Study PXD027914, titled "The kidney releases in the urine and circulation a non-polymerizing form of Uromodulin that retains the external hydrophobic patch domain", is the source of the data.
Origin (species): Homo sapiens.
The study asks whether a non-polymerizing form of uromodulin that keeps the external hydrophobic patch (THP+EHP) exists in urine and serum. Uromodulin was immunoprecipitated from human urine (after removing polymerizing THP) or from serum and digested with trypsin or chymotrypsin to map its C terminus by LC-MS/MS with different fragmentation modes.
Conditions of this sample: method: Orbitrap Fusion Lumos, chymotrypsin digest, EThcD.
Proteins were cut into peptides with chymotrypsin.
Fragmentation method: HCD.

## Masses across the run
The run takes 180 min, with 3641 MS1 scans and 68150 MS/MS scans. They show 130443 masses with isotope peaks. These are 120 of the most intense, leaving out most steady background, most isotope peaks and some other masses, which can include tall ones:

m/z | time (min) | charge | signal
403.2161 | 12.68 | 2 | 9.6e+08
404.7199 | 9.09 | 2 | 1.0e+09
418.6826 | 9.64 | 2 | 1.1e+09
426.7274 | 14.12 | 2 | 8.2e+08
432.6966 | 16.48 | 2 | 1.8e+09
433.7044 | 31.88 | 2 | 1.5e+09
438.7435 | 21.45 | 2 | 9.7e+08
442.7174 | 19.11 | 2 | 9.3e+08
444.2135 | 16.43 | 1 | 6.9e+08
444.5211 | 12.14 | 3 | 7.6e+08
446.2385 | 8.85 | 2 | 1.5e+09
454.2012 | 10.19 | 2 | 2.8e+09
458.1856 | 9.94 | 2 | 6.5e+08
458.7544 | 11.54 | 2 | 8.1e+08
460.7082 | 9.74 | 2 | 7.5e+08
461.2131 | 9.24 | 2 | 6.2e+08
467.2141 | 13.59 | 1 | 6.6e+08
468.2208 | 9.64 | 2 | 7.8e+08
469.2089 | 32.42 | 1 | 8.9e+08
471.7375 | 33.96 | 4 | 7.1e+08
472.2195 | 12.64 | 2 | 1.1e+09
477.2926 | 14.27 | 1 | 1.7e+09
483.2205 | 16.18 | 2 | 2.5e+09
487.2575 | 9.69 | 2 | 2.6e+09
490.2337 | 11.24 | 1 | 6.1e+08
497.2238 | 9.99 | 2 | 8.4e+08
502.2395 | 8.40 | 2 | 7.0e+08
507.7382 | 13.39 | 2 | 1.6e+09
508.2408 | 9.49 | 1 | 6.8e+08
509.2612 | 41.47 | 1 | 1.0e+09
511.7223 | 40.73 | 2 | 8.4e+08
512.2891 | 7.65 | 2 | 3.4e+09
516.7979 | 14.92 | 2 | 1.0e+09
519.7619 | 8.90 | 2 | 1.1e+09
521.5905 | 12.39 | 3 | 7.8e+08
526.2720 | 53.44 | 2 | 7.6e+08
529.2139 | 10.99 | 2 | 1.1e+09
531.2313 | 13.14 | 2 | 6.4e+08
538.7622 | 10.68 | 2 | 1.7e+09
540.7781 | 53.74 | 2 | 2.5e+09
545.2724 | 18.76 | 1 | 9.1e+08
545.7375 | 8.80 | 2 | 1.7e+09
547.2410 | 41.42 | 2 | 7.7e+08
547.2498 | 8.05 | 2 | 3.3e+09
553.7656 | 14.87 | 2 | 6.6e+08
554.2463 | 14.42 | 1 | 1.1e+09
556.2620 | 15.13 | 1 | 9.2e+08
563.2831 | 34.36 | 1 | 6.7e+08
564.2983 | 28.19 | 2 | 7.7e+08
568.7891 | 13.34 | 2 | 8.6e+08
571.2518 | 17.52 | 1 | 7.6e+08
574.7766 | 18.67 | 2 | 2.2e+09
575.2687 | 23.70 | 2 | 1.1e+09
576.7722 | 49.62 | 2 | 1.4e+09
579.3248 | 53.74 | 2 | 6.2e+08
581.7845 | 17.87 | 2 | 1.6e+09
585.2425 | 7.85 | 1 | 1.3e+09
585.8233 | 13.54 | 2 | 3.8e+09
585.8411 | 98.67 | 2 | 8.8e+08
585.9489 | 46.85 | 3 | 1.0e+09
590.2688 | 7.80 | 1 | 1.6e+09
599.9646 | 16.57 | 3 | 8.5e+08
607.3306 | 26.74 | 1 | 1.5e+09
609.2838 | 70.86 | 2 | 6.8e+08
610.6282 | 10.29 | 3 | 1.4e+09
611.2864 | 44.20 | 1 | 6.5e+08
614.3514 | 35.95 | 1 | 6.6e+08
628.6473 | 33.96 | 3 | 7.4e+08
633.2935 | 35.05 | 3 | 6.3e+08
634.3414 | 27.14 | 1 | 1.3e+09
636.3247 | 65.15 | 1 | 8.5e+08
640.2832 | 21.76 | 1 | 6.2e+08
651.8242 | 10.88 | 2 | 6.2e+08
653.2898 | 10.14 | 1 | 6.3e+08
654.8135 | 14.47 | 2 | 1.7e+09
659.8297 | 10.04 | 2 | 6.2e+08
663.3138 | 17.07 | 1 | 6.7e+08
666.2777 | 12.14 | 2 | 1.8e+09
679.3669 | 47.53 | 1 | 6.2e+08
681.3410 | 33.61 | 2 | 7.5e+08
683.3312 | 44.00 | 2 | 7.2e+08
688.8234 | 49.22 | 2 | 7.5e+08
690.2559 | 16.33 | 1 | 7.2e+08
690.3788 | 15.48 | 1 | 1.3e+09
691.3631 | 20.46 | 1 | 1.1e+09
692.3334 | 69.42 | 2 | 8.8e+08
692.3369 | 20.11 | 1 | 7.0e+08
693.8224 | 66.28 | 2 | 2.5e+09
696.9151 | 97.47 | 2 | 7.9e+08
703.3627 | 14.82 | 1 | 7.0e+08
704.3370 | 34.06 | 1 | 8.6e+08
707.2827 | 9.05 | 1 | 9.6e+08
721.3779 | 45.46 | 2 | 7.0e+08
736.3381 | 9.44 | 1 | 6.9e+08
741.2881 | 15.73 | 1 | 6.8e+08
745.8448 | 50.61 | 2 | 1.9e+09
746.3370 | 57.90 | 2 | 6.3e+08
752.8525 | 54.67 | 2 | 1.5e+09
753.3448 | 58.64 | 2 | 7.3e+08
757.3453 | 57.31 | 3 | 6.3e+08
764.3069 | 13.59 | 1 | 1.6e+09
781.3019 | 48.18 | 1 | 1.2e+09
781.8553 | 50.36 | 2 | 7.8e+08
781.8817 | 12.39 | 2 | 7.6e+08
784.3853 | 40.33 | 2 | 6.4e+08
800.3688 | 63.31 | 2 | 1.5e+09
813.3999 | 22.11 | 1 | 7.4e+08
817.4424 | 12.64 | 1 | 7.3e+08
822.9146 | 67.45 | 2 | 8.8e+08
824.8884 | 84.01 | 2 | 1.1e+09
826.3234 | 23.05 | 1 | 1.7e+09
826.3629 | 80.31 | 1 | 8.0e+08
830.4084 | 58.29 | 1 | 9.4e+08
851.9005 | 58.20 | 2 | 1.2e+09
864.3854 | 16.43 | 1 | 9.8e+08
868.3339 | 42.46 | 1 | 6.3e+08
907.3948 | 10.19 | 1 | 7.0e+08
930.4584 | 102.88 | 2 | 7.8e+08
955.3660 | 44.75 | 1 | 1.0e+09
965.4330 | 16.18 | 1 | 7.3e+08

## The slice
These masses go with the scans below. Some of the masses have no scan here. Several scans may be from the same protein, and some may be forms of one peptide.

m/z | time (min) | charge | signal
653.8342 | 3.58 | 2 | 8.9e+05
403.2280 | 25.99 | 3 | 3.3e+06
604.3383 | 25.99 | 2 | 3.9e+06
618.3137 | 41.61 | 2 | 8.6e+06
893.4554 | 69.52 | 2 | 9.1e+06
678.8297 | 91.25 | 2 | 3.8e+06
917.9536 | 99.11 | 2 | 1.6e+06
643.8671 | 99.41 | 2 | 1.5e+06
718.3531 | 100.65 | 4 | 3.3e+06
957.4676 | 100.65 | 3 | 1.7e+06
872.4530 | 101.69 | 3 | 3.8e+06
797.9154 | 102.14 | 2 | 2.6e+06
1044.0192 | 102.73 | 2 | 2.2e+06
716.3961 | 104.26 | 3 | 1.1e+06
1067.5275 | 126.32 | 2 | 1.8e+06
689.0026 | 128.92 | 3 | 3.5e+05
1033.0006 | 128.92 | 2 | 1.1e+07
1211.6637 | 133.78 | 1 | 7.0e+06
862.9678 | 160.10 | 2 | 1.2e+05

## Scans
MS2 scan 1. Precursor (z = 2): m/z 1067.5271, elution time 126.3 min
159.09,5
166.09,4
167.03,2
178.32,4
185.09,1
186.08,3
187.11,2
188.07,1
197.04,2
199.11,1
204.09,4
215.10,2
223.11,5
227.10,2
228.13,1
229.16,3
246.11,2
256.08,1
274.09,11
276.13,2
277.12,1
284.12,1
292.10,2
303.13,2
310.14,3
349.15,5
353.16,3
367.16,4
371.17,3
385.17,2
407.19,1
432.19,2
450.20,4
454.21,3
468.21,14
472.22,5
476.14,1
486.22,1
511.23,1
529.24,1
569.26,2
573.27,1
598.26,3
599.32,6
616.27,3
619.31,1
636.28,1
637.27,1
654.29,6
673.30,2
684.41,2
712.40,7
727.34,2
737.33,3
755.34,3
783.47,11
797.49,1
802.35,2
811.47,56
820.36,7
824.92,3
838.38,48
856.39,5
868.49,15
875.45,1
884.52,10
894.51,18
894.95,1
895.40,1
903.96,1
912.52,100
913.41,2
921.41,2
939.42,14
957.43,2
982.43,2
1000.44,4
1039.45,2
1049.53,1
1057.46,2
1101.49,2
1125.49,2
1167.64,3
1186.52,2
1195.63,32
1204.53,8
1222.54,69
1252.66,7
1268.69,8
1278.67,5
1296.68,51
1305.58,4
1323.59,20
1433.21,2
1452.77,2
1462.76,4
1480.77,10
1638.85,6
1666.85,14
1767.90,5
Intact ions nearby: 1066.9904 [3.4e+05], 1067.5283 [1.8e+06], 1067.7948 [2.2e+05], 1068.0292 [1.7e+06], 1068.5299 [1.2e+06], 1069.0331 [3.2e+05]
Assigned peaks: 159.09 [W immonium], 166.09 [y1], 185.09 [int(PS)], 187.11 [a2], 199.11 [int(TP)], 215.10 [b2], 223.11 [y2], 246.11 [int(TGS)], 284.12 [int(PGE)], 303.13 [int(TGSG)], 310.14 [y3], 349.15 [y4-H2O], 353.16 [int(PSW-H2O)], 367.16 [y4], 371.17 [int(PSW)], 385.17 [int(TPGE)], 432.19 [int(SWTG)], 450.20 [y5-H2O], 468.21 [y5], 472.22 [int(TPSW)], 529.24 [int(PSWTG)], 569.26 [int(PGETPS)], 599.32 [b5], 616.27 [int(PSWTGS)], 636.28 [y6-H2O], 654.29 [y6], 684.41 [a6], 712.40 [b6], 783.47 [a7], 811.47 [b7], 820.36 [y8-H2O], 824.92 [b15-H2O++], 838.38 [y8], 875.45 [b16-H2O++], 884.52 [a8], 894.51 [b8-H2O], 903.96 [b17-H2O++], 912.52 [b8], 921.41 [y9-H2O], 939.42 [y9], 1125.49 [y11], 1167.64 [a11], 1195.63 [b11], 1204.53 [y12-H2O], 1222.54 [y12], 1268.69 [a12], 1278.67 [b12-H2O], 1296.68 [b12], 1305.58 [y13-H2O], 1323.59 [y13], 1452.77 [a14], 1462.76 [b14-H2O], 1480.77 [b14], 1638.85 [a15], 1666.85 [b15], 1767.90 [b16]
ID: DVVERLVTPGETPSWTGSGF
Match confidence: 0.99

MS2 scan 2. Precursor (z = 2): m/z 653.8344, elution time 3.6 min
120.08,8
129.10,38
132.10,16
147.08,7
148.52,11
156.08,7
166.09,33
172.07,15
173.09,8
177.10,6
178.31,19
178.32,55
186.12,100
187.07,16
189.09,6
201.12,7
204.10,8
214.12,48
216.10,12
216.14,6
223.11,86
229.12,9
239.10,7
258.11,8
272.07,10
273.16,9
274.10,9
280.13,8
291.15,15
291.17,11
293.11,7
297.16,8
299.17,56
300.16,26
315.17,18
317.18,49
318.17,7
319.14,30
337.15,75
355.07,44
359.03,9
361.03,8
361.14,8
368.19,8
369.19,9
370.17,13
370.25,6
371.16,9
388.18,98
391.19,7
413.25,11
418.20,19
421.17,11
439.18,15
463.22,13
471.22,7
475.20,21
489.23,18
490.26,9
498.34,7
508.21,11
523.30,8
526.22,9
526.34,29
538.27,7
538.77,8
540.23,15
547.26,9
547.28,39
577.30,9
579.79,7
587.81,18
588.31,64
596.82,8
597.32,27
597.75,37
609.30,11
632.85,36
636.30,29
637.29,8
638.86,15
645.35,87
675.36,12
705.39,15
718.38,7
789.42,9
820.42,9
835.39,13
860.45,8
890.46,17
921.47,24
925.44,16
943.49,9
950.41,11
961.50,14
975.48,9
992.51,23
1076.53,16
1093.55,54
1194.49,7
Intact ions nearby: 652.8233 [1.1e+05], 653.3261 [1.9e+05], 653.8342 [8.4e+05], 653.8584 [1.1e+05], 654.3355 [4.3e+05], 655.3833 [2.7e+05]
Assigned peaks: 186.12 [a2], 187.07 [y2-NH3], 204.10 [y2], 214.12 [b2], 297.16 [b3-H2O], 299.17 [int(KST-H2O)], 315.17 [b3], 317.18 [int(KST)], 368.19 [b4-H2O], 490.26 [y5], 538.27 [y11-H2O++], 538.77 [y11-NH3++], 547.28 [y11++], 577.30 [y6], 587.81 [b12++], 596.82 [y12++], 705.39 [y7], 820.42 [y8], 921.47 [y9], 975.48 [b10], 992.51 [y10], 1076.53 [y11-NH3], 1093.55 [y11]
ID: NVTATDKSTGKAN
Match confidence: 0.99

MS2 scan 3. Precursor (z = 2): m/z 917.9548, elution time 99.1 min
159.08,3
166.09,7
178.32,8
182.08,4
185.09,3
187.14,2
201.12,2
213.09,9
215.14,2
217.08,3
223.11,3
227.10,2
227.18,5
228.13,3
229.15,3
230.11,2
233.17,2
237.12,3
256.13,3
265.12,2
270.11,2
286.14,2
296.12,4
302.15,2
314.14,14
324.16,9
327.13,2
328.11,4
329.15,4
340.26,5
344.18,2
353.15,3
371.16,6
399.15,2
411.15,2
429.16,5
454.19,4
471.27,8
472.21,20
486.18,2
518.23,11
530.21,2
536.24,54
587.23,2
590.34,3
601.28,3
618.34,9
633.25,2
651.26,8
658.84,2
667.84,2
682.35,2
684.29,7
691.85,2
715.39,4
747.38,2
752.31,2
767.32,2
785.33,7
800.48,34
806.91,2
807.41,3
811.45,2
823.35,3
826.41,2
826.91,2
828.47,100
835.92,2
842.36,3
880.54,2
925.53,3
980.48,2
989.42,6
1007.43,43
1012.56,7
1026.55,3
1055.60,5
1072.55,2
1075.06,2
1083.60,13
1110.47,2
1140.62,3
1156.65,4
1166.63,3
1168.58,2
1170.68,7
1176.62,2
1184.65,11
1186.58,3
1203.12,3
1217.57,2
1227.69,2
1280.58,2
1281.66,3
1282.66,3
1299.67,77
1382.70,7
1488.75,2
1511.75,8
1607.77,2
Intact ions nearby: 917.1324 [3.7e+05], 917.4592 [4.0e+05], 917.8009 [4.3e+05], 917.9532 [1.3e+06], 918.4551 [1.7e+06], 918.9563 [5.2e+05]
Assigned peaks: 159.08 [int(SA)], 166.09 [y1], 185.09 [int(PS)], 213.09 [int(DP)], 217.08 [int(TD)], 223.11 [y2], 228.13 [b2], 256.13 [int(PSA)], 296.12 [int(TDP-H2O)], 314.14 [int(TDP)], 324.16 [y3], 328.11 [int(DPD)], 371.16 [int(PDTG)], 429.16 [int(TDPD)], 471.27 [b4], 472.21 [int(PSATD)], 518.23 [y5-H2O], 536.24 [y5], 590.34 [a5], 618.34 [b5], 633.25 [y6-H2O], 651.26 [y6], 715.39 [b6], 747.38 [b14-H2O++], 752.31 [y7], 800.48 [a7], 806.91 [b15++], 807.41 [b15++ iso1], 811.45 [b7-NH3], 823.35 [y8], 826.41 [b16-H2O++], 826.91 [b16-NH3++], 828.47 [b7], 925.53 [b8], 989.42 [y10-H2O], 1007.43 [y10], 1012.56 [b9], 1055.60 [a10], 1083.60 [b10], 1156.65 [a11], 1166.63 [b11-H2O], 1184.65 [b11], 1217.57 [y12], 1281.66 [b12-H2O], 1282.66 [b12-H2O iso1], 1299.67 [b12], 1511.75 [b14], 1607.77 [y15]
ID: INSRFPIPSATDPDTGF
Match confidence: 0.99

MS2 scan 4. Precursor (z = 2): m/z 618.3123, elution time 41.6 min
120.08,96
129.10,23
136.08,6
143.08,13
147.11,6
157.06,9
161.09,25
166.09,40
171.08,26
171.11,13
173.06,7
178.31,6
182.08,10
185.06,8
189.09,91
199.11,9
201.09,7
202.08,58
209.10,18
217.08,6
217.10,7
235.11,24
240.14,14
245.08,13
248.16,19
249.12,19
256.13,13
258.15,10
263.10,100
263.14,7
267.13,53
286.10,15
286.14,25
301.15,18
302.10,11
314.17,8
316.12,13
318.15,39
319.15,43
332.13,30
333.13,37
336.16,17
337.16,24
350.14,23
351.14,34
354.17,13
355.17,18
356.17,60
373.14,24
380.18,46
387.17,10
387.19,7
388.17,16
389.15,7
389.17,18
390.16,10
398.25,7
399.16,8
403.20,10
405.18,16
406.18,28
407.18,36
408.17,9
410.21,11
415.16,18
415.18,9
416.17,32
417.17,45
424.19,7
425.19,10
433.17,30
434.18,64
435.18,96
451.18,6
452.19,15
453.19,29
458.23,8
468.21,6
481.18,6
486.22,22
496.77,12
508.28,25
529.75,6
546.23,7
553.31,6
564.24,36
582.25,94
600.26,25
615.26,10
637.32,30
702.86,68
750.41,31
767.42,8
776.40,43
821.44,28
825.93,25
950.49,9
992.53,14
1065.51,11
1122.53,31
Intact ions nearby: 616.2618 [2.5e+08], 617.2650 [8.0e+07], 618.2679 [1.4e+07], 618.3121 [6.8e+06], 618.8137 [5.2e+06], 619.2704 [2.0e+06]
Assigned peaks: 136.08 [Y immonium], 171.11 [b2], 182.08 [y1], 258.15 [a3], 286.14 [b3], 380.18 [y3], 387.19 [a4], 415.18 [b4], 458.23 [a5], 468.21 [b5-H2O], 486.22 [b5], 508.28 [y4], 637.32 [y5], 750.41 [y6], 821.44 [y7], 950.49 [y8], 1065.51 [y9], 1122.53 [y10]
ID: IGDEAIEKPTY
Match confidence: 0.90

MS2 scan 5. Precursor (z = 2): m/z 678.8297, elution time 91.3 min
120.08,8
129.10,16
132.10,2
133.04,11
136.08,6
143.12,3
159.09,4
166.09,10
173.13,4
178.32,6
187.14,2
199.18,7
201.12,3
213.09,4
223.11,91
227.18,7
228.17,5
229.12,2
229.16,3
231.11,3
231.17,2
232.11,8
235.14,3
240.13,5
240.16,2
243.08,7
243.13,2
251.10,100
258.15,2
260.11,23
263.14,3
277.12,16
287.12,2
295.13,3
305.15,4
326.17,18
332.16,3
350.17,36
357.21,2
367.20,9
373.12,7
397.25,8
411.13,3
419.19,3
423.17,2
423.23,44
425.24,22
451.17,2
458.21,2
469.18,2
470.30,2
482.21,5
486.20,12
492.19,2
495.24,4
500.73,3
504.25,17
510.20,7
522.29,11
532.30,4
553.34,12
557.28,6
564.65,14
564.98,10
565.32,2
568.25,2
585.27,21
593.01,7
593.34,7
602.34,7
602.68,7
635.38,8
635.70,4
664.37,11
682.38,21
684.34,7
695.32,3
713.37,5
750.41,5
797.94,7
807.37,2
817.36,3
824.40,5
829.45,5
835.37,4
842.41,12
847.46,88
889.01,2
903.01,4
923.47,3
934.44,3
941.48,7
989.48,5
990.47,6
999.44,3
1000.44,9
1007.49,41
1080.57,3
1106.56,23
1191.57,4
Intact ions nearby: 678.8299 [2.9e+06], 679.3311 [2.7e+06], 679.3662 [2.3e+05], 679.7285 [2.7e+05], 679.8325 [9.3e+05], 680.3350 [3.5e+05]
Assigned peaks: 120.08 [F immonium], 133.04 [C(cam) immonium], 136.08 [Y immonium], 166.09 [y1], 201.12 [int(DL-CO)], 213.09 [int(PD)], 223.11 [a2], 228.17 [int(VK)], 229.12 [int(DL)], 232.11 [int(VC[+57.0215]-CO)], 235.14 [int(YV-CO)], 240.13 [int(KE-H2O)], 251.10 [b2], 258.15 [int(KE)], 260.11 [int(VC[+57.0215])], 263.14 [int(YV)], 277.12 [y2-H2O], 295.13 [y2], 326.17 [int(PDL)], 332.16 [b3-H2O], 350.17 [b3], 357.21 [int(VKE)], 373.12 [int(C[+57.0215]PD)], 423.17 [int(YVC[+57.0215])], 423.23 [y3], 425.24 [int(PDLV)], 470.30 [int(LVKE)], 482.21 [a4], 486.20 [int(C[+57.0215]PDL)], 492.19 [b4-H2O], 495.24 [y8-H2O++], 504.25 [y8++], 510.20 [b4], 522.29 [y4], 553.34 [int(PDLVK)], 635.38 [y5], 682.38 [int(PDLVKE)], 750.41 [y6], 807.37 [a7], 817.36 [b7-H2O], 829.45 [y7-H2O], 835.37 [b7], 847.46 [y7], 934.44 [b8], 989.48 [y8-H2O], 990.47 [y8-NH3], 1007.49 [y8], 1106.56 [y9], 1191.57 [b10]
ID: SYVC[+57.0215]PDLVKEF
Match confidence: 0.99

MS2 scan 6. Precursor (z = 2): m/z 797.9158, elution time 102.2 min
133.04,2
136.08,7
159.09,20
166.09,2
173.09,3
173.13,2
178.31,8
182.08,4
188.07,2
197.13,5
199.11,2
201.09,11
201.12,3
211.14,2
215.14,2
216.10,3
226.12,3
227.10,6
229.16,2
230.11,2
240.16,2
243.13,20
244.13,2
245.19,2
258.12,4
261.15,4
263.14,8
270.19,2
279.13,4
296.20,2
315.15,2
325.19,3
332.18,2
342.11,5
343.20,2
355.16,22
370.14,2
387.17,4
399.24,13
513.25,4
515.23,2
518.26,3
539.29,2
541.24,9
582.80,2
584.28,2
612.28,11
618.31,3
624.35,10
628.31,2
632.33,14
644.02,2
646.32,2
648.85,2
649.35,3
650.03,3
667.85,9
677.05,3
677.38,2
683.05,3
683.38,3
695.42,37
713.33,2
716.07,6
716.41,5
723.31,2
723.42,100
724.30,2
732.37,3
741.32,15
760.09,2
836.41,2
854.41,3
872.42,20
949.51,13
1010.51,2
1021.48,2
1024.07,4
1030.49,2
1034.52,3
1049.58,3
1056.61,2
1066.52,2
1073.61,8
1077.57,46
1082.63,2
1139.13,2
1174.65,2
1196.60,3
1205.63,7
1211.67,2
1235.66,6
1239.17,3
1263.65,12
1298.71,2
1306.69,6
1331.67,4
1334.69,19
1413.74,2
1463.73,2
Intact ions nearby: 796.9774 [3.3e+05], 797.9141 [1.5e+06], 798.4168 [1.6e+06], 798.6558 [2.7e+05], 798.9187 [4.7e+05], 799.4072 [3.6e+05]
Assigned peaks: 159.09 [W immonium], 173.09 [int(AE-CO)], 197.13 [int(VP)], 199.11 [int(EP-CO)], 201.09 [int(AE)], 226.12 [int(PQ)], 227.10 [int(EP)], 243.13 [y2-H2O], 258.12 [int(WA)], 261.15 [y2], 270.19 [b2], 315.15 [int(QW)], 325.19 [int(PQV)], 332.18 [y3], 355.16 [int(EPQ)], 387.17 [int(WAE)], 399.24 [b3], 515.23 [int(EQWA)], 518.26 [y4], 539.29 [b9++], 541.24 [int(PEQW)], 612.28 [int(PEQWA)], 624.35 [b5], 628.31 [y5-H2O], 632.33 [b10++], 646.32 [y5], 667.85 [b11++], 695.42 [a6], 723.42 [b6], 732.37 [b12++], 741.32 [int(PEQWAE)], 854.41 [y7-H2O], 872.42 [y7], 949.51 [b8], 1049.58 [a9], 1077.57 [b9], 1196.60 [y10], 1235.66 [a10], 1263.65 [b10], 1306.69 [a11], 1334.69 [b11], 1463.73 [b12]
ID: RLEPQVPEQWAEL
Match confidence: 0.99

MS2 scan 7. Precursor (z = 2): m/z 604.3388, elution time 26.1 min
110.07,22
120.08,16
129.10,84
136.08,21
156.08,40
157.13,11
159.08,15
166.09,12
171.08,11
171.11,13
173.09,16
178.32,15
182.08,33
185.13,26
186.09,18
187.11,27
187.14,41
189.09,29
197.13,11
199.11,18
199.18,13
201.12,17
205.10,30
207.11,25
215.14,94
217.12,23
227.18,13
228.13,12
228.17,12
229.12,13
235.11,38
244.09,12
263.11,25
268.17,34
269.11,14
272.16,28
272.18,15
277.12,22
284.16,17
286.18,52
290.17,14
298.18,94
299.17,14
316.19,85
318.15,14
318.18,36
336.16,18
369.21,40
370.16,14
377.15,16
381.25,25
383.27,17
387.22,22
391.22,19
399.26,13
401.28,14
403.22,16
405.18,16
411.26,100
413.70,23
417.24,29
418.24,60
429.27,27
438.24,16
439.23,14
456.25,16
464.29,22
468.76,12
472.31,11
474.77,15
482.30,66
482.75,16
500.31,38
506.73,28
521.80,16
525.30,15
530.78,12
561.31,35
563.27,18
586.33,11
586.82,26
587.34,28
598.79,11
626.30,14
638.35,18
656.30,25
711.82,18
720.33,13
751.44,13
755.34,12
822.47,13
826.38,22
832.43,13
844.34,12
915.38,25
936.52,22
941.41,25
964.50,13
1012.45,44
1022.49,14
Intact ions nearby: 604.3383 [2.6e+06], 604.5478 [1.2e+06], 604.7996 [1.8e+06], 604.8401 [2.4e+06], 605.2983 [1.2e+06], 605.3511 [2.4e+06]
Assigned peaks: 120.08 [F immonium], 159.08 [b2], 166.09 [y1], 272.16 [b3], 277.12 [y2-H2O], 439.23 [b5-H2O], 468.76 [y8++], 521.80 [b10++], 525.30 [y9++], 638.35 [y5], 751.44 [y6], 822.47 [y7], 936.52 [y8]
ID: TGINAISKKEF
Match confidence: 0.90

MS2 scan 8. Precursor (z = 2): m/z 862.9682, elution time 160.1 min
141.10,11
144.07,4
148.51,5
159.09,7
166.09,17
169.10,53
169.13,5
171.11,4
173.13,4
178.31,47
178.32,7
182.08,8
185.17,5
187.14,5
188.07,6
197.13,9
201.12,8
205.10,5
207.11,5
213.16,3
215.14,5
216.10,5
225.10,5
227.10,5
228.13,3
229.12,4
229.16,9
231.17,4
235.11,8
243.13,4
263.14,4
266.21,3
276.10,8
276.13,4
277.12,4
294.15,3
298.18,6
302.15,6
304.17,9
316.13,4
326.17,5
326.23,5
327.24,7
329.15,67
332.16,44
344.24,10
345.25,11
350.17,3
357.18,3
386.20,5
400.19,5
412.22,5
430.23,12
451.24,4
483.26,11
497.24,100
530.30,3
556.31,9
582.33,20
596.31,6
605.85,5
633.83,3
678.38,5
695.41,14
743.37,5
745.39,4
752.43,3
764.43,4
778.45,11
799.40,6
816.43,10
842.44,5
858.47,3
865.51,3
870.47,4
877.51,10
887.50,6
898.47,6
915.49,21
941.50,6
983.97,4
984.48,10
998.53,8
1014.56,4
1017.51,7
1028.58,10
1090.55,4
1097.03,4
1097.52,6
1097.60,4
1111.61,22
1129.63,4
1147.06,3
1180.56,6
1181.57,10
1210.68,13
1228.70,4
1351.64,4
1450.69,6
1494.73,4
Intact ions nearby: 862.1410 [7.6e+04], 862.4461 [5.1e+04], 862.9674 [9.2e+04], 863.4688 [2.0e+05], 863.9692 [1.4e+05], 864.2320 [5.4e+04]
Assigned peaks: 166.09 [y1], 171.11 [b2], 298.18 [int(PVT)], 329.15 [y2], 332.16 [int(PAY)], 386.20 [int(VTNA)], 400.19 [y3], 412.22 [int(PVTN)], 483.26 [int(PVTNA)], 497.24 [y4], 530.30 [b5], 582.33 [int(PVTNAV)], 596.31 [y5], 745.39 [b7], 799.40 [b8-NH3], 816.43 [b8], 887.50 [a9], 898.47 [b9-NH3], 915.49 [b9], 1028.58 [b10], 1111.61 [b11-H2O], 1129.63 [b11], 1210.68 [b12-H2O], 1228.70 [b12]
ID: LGYPVTNAVITVPAYF
Match confidence: 0.99

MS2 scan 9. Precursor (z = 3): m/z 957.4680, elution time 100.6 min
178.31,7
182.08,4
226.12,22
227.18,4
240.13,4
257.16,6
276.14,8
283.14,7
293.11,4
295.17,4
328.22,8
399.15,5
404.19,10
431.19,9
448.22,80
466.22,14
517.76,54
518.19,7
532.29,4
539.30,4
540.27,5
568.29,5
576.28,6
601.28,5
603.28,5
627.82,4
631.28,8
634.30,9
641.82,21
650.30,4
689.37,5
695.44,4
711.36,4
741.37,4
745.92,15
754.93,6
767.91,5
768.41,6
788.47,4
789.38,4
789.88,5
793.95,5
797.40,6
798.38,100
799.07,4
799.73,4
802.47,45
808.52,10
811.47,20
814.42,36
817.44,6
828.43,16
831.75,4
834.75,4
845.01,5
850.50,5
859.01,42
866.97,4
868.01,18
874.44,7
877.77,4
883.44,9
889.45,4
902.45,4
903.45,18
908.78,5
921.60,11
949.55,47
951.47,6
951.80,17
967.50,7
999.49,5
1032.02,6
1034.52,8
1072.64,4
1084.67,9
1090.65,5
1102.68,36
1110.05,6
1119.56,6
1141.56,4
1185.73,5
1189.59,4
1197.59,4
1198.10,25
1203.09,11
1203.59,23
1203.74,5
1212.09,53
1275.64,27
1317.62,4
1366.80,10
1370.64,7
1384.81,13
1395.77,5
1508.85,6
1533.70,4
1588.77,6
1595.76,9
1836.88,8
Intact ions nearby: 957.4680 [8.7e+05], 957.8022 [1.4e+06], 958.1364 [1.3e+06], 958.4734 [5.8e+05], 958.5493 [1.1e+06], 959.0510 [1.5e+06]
Assigned peaks: 226.12 [int(PQ)], 283.14 [int(PQG)], 431.19 [y4-NH3], 448.22 [y4], 466.22 [b4], 517.76 [b9++], 568.29 [b10++], 634.30 [y5], 641.82 [b11++], 789.38 [b7-NH3], 789.88 [b14-NH3++], 798.38 [b14++], 903.45 [b16++], 951.47 [parent-H2O+++], 951.80 [parent-NH3+++], 967.50 [b17++], 1032.02 [b18++], 1034.52 [b9], 1110.05 [b20-H2O++], 1203.09 [y21++], 1203.59 [b21-NH3++], 1212.09 [b21++], 1275.64 [y11], 1588.77 [y14], 1595.76 [b14], 1836.88 [y16]
ID: RHGDRSPIDTFPTDPIKESSWPQGF
Match confidence: 0.90

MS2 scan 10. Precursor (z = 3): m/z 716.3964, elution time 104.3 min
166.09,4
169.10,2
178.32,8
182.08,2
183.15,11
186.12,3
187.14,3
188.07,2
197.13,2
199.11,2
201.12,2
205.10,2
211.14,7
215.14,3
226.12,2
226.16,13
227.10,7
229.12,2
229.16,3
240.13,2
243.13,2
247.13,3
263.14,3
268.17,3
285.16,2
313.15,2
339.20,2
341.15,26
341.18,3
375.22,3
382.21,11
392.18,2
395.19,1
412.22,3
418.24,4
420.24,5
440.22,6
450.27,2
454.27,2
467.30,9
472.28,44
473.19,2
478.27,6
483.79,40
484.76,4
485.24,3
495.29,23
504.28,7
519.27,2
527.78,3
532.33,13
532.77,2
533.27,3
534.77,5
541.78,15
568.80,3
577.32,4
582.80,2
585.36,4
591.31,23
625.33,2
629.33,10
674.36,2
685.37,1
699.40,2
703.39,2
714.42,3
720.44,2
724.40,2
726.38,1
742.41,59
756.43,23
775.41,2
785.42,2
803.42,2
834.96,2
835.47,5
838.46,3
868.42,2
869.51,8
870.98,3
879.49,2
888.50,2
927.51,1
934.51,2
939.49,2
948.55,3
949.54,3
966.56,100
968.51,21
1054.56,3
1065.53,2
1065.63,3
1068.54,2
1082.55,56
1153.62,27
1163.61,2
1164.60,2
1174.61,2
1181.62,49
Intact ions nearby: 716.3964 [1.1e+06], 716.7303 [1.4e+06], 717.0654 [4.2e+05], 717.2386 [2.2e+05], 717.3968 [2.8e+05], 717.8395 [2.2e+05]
Assigned peaks: 183.15 [int(LP-CO)], 186.12 [b3++], 187.14 [a2], 197.13 [b2-H2O], 199.11 [int(PE-CO)], 211.14 [int(LP)], 215.14 [b2], 226.16 [int(PK)], 227.10 [int(PE)], 229.12 [y2-H2O], 243.13 [int(EL)], 247.13 [y2], 268.17 [int(PIG)], 285.16 [int(IGN)], 341.15 [int(PEN)], 341.18 [int(PKD)], 375.22 [y3], 382.21 [int(PIGN)], 420.24 [b7++], 440.22 [int(PENV)], 454.27 [y4-H2O], 472.28 [y4], 483.79 [y9++], 484.76 [b8++], 495.29 [int(PIGNI)], 532.77 [b9-H2O++], 533.27 [b9-NH3++], 541.78 [b9++], 582.80 [b10-NH3++], 585.36 [y5], 591.31 [b10++], 629.33 [b5], 699.40 [y6], 703.39 [y13++], 714.42 [a6], 724.40 [b6-H2O], 742.41 [b6], 756.43 [y7], 838.46 [b15++], 869.51 [y8], 948.55 [y9-H2O], 949.54 [y9-NH3], 966.56 [y9], 968.51 [b8], 1054.56 [a9], 1065.53 [b9-NH3], 1065.63 [y10], 1082.55 [b9], 1153.62 [a10], 1163.61 [b10-H2O], 1164.60 [b10-NH3], 1181.62 [b10]
ID: TIREELPENVPIGNIPKDL
Match confidence: 0.99

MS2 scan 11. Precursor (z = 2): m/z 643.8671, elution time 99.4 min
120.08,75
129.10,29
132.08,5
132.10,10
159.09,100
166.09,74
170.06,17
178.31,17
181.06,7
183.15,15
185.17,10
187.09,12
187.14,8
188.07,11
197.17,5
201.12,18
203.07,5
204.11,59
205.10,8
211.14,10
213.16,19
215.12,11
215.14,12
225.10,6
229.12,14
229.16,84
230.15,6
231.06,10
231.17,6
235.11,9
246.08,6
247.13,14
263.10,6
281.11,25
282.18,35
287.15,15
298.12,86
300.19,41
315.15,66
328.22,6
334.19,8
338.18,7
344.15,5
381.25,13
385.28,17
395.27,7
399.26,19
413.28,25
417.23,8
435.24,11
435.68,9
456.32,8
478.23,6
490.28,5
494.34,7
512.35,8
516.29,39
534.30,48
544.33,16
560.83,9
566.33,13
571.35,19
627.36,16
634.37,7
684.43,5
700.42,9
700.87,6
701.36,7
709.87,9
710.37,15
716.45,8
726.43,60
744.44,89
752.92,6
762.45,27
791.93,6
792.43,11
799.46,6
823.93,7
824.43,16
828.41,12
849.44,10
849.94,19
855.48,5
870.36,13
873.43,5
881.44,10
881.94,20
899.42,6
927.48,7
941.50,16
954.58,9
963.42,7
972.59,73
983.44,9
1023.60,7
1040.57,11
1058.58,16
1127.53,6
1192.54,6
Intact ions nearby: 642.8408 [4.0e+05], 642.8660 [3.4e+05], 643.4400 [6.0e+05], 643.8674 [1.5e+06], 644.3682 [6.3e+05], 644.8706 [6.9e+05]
Assigned peaks: 132.10 [y1], 159.09 [W immonium], 211.14 [y2-H2O], 229.16 [y2], 287.15 [a2], 298.12 [b2-NH3], 315.15 [b2], 328.22 [y3], 334.19 [int(PVH)], 338.18 [int(VHT)], 435.24 [int(PVHT)], 534.30 [int(PVHTV)], 544.33 [int(PIPVH)], 566.33 [y5], 744.44 [y7-H2O], 762.45 [y7], 941.50 [b8-H2O], 954.58 [y9-H2O], 972.59 [y9], 1040.57 [b9-H2O], 1058.58 [b9]
ID: WQPIPVHTVPL
Match confidence: 0.50
Alternative assignments: WQPIPVHTVPI (prob. 0.50)

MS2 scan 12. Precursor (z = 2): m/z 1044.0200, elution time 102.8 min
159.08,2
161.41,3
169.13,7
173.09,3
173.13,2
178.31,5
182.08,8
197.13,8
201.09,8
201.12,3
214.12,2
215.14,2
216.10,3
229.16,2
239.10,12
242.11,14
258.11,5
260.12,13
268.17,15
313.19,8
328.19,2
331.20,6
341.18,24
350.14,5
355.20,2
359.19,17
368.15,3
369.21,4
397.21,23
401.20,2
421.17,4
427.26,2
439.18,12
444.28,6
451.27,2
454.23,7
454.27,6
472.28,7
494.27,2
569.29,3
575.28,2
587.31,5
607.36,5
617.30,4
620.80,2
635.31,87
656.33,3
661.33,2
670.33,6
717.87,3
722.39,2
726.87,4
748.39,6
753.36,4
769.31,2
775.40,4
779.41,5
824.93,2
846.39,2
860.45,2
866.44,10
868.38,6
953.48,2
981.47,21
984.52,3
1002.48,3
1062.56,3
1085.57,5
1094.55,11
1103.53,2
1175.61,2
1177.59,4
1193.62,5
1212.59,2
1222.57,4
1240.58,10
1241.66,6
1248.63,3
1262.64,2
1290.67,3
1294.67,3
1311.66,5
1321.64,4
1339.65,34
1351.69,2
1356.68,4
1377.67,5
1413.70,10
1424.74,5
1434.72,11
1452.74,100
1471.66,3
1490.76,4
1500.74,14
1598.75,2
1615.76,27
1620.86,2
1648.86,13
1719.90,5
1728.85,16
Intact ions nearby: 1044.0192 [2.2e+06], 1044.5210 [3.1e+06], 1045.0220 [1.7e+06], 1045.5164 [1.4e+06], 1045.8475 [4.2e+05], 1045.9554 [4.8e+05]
Assigned peaks: 159.08 [b2], 169.13 [int(PV-CO)], 173.09 [int(AE-CO)], 173.13 [int(TV-CO)], 182.08 [y1], 197.13 [int(PV)], 201.09 [int(AE)], 201.12 [int(TV)], 239.10 [y2], 242.11 [b3-H2O], 258.11 [int(AEG)], 260.12 [b3], 268.17 [int(PVA)], 328.19 [int(VID)], 331.20 [a4], 341.18 [b4-H2O], 350.14 [y3-H2O], 359.19 [b4], 368.15 [y3], 397.21 [int(PVAE)], 421.17 [y4-H2O], 439.18 [y4], 444.28 [a5], 451.27 [int(THVI)], 454.23 [int(PVAEG)], 454.27 [b5-H2O], 472.28 [b5], 569.29 [b6-H2O], 587.31 [b6], 617.30 [y6-H2O], 620.80 [b13++], 635.31 [y6], 656.33 [b7-H2O], 661.33 [b14-H2O++], 670.33 [b14++], 717.87 [b15-H2O++], 726.87 [b15++], 748.39 [y7], 775.40 [b16++], 824.93 [b17++], 846.39 [b9], 860.45 [b18++], 953.48 [b20++], 984.52 [y9], 1002.48 [b11], 1085.57 [y10], 1103.53 [b12], 1212.59 [a13], 1222.57 [b13-H2O], 1240.58 [b13], 1241.66 [y12], 1311.66 [a14], 1321.64 [b14-H2O], 1339.65 [b14], 1356.68 [y13], 1413.70 [y14], 1424.74 [a15], 1434.72 [b15-H2O], 1452.74 [b15], 1500.74 [y15], 1615.76 [y16], 1620.86 [a17], 1648.86 [b17], 1719.90 [b18], 1728.85 [y17]
ID: TGTVIDSGDGVTHVIPVAEGY
Match confidence: 0.99

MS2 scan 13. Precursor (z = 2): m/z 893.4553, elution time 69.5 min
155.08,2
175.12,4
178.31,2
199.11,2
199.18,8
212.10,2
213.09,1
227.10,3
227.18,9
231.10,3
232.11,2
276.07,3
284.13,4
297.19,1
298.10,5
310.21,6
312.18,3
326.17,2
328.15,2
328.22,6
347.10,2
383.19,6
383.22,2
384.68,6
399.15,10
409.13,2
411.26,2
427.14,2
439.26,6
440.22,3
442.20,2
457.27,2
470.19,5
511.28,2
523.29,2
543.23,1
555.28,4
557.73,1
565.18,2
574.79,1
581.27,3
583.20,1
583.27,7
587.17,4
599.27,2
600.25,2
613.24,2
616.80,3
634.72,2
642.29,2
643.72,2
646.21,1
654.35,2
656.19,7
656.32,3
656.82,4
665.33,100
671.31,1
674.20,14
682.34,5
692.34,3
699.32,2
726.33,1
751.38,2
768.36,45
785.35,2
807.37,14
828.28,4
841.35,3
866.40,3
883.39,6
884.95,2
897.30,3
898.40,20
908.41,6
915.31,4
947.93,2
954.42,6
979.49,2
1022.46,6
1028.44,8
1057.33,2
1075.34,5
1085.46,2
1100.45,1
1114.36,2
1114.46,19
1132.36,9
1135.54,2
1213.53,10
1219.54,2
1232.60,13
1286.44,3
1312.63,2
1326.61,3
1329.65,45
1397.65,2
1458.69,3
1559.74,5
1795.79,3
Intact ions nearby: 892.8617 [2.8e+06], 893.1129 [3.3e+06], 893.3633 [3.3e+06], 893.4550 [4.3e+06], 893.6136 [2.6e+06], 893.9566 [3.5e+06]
Assigned peaks: 199.11 [int(TP)], 199.18 [a2], 213.09 [int(TE-H2O)], 227.10 [int(EP)], 227.18 [b2], 231.10 [int(TE)], 310.21 [b3-H2O], 328.15 [int(TEP)], 328.22 [b3], 439.26 [b4-H2O], 442.20 [int(NTPE)], 457.27 [b4], 523.29 [int(PPLNT)], 581.27 [y4], 616.80 [y10++], 656.32 [y11-H2O++], 656.82 [y11-NH3++], 665.33 [y11++], 807.37 [y6], 884.95 [parent-NH3++], 908.41 [y7], 1022.46 [y8], 1135.54 [y9], 1232.60 [y10], 1312.63 [y11-NH3], 1329.65 [y11], 1458.69 [y12], 1559.74 [y13]
ID: LLTEPPLNTPENREY
Match confidence: 0.99

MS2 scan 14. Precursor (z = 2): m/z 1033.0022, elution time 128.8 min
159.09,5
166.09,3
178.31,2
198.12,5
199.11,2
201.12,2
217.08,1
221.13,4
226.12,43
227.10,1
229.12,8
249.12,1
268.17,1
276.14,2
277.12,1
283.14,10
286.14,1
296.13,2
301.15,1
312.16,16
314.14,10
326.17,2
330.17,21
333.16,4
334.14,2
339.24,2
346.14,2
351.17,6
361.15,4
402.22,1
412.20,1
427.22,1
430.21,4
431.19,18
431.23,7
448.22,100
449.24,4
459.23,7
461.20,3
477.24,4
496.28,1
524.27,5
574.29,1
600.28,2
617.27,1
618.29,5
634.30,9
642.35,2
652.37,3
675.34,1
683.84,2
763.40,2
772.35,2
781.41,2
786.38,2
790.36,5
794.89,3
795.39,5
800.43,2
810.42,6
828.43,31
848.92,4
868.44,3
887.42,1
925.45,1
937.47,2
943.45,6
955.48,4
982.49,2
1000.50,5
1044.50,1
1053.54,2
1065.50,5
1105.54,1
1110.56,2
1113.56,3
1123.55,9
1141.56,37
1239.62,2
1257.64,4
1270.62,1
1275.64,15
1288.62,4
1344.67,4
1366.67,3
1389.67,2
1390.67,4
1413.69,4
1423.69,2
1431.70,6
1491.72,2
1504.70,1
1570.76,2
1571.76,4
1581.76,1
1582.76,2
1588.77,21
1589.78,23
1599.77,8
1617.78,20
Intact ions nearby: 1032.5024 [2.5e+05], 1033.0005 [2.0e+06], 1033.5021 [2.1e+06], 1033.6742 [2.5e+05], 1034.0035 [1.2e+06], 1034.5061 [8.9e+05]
Against scan 9, this peptide measures about 805.39 Da lighter. The peaks in common include that scan's y4, y5, y11 and y14. Moved by the same mass: that scan's b9 to 229.12 (b2 here), b14 to 790.36 (b7 here).
Assigned peaks: 159.09 [W immonium], 166.09 [y1], 198.12 [int(PQ-CO)], 199.11 [int(PT)], 201.12 [a2], 217.08 [int(DT)], 221.13 [int(TF-CO)], 226.12 [int(PQ)], 229.12 [b2], 249.12 [int(TF)], 283.14 [int(PQG)], 296.13 [int(PTD-H2O)], 312.16 [b3-H2O], 314.14 [int(PTD)], 326.17 [int(DPI)], 330.17 [b3], 333.16 [y3-H2O], 334.14 [y3-NH3], 339.24 [int(PIK)], 351.17 [y3], 361.15 [int(SSW)], 412.20 [int(WPQ)], 427.22 [int(TDPI)], 430.21 [y4-H2O], 431.19 [y4-NH3], 448.22 [y4], 449.24 [a4], 459.23 [b4-H2O], 461.20 [int(DTFP)], 477.24 [b4], 524.27 [int(PTDPI)], 574.29 [b5], 617.27 [y5-NH3], 634.30 [y5], 642.35 [int(PIKESS)], 652.37 [int(PTDPIK)], 675.34 [b6], 772.35 [b7-H2O], 790.36 [b7], 794.89 [y14++], 795.39 [y14++ iso1], 848.92 [b15-H2O++], 887.42 [b8], 982.49 [b9-H2O], 1000.50 [b9], 1065.50 [y9], 1239.62 [b11-H2O], 1257.64 [b11], 1275.64 [y11], 1344.67 [b12], 1390.67 [y12], 1413.69 [b13-H2O], 1431.70 [b13], 1491.72 [y13], 1570.76 [y14-H2O], 1588.77 [y14], 1589.78 [y14 iso1], 1599.77 [b14-H2O], 1617.78 [b14]
ID: IDTFPTDPIKESSWPQGF
Match confidence: 0.98

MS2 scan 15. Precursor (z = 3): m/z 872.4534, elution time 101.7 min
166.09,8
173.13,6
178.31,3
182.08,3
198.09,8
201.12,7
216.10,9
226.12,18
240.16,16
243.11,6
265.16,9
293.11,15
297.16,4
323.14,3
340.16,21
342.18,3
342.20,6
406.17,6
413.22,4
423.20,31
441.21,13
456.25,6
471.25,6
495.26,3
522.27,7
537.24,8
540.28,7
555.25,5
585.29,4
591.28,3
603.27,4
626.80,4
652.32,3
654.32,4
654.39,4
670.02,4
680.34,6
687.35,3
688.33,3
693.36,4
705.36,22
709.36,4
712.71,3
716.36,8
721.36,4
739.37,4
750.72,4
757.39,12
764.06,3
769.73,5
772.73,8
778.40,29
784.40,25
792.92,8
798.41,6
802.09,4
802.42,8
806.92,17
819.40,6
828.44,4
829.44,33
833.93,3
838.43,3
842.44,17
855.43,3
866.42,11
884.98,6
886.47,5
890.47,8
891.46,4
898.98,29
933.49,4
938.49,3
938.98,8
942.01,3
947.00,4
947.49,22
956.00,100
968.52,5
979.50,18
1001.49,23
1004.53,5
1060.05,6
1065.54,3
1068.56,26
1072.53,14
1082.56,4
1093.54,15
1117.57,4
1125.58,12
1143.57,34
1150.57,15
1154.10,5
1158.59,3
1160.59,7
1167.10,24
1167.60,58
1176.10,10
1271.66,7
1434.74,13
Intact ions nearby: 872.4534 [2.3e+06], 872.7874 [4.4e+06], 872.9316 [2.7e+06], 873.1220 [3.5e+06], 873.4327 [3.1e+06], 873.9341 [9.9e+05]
Assigned peaks: 166.09 [y1], 173.13 [int(TV-CO)], 198.09 [int(NT-H2O)], 201.12 [int(TV)], 216.10 [int(NT)], 226.12 [int(PQ)], 243.11 [int(NQ)], 265.16 [y2], 340.16 [int(NPQ)], 342.18 [int(NQV)], 413.22 [int(NQVA)], 441.21 [int(PQNT)], 540.28 [int(PQNTV)], 591.28 [y5-NH3], 603.27 [b5], 687.35 [y6-H2O], 688.33 [y6-NH3], 693.36 [b13++], 705.36 [y6], 716.36 [b6], 757.39 [b14++], 798.41 [b15-NH3++], 806.92 [b15++], 819.40 [y7], 829.44 [b7], 833.93 [b16-NH3++], 842.44 [b16++], 886.47 [b8], 890.47 [b17-NH3++], 898.98 [b17++], 947.00 [b18-H2O++], 947.49 [b18-NH3++], 956.00 [b18++], 1001.49 [b9], 1004.53 [b19++], 1060.05 [b20-NH3++], 1068.56 [b20++], 1072.53 [b10], 1125.58 [b21++], 1143.57 [b11], 1167.10 [b22-H2O++], 1167.60 [b22-NH3++], 1176.10 [b22++], 1271.66 [b12]
ID: TDTERLIGDAAKNQVALNPQNTVF
Match confidence: 0.99

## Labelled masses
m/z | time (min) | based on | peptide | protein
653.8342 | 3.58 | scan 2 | NVTATDKSTGKAN | HSPA1A
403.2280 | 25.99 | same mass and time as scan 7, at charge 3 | TGINAISKKEF | ACTR3
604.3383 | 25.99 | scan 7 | TGINAISKKEF | ACTR3
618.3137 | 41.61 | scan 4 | IGDEAIEKPTY | ACTR3
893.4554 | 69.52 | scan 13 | LLTEPPLNTPENREY | ACTR3
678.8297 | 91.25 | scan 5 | SYVC[+57.0215]PDLVKEF | ACTR3
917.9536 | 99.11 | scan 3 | INSRFPIPSATDPDTGF | PCDH9
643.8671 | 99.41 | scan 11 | WQPIPVHTVPL (I or L uncertain) | ACP3 (or a close relative)
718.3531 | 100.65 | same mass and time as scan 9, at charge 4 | RHGDRSPIDTFPTDPIKESSWPQGF | ACP3
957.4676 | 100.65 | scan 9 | RHGDRSPIDTFPTDPIKESSWPQGF | ACP3
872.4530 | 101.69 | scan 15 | TDTERLIGDAAKNQVALNPQNTVF | HSPA1A
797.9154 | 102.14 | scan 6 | RLEPQVPEQWAEL | LAMB2
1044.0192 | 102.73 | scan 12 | TGTVIDSGDGVTHVIPVAEGY | ACTR3
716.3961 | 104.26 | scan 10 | TIREELPENVPIGNIPKDL | PCDH9
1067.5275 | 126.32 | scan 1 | DVVERLVTPGETPSWTGSGF | LAMB2
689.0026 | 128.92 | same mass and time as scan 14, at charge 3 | IDTFPTDPIKESSWPQGF | ACP3
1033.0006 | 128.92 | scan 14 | IDTFPTDPIKESSWPQGF | ACP3
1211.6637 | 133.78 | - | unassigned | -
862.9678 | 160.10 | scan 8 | LGYPVTNAVITVPAYF | HSPA1A

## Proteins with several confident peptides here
- Scans 1 and 6: 2 peptides of Laminin subunit beta-2 (LAMB2, P55268). These scans cover residues 580-599 and 626-638 of its 1798 residues.
- Scans 2, 8 and 15: 3 peptides of Heat shock 70 kDa protein 1A (HSPA1A, P0DMV8). These scans cover residues 45-68, 135-150 and 487-499 of its 641 residues.
- Scans 3 and 10: 2 peptides of Protocadherin-9 (PCDH9, Q9HC56). These scans cover residues 29-47 and 157-173 of its 1237 residues.
- Scans 4, 5, 7, 12 and 13: 5 peptides of Actin-related protein 3 (ACTR3, P61158). These scans cover residues 62-72, 111-125, 164-184, 232-242 and 257-267 of its 418 residues.
- Scans 9, 11 and 14: 3 peptides of Prostatic acid phosphatase (ACP3, P15309). These scans cover residues 43-67 and 138-148 of its 386 residues. 1 of the peptides could also come from a close relative.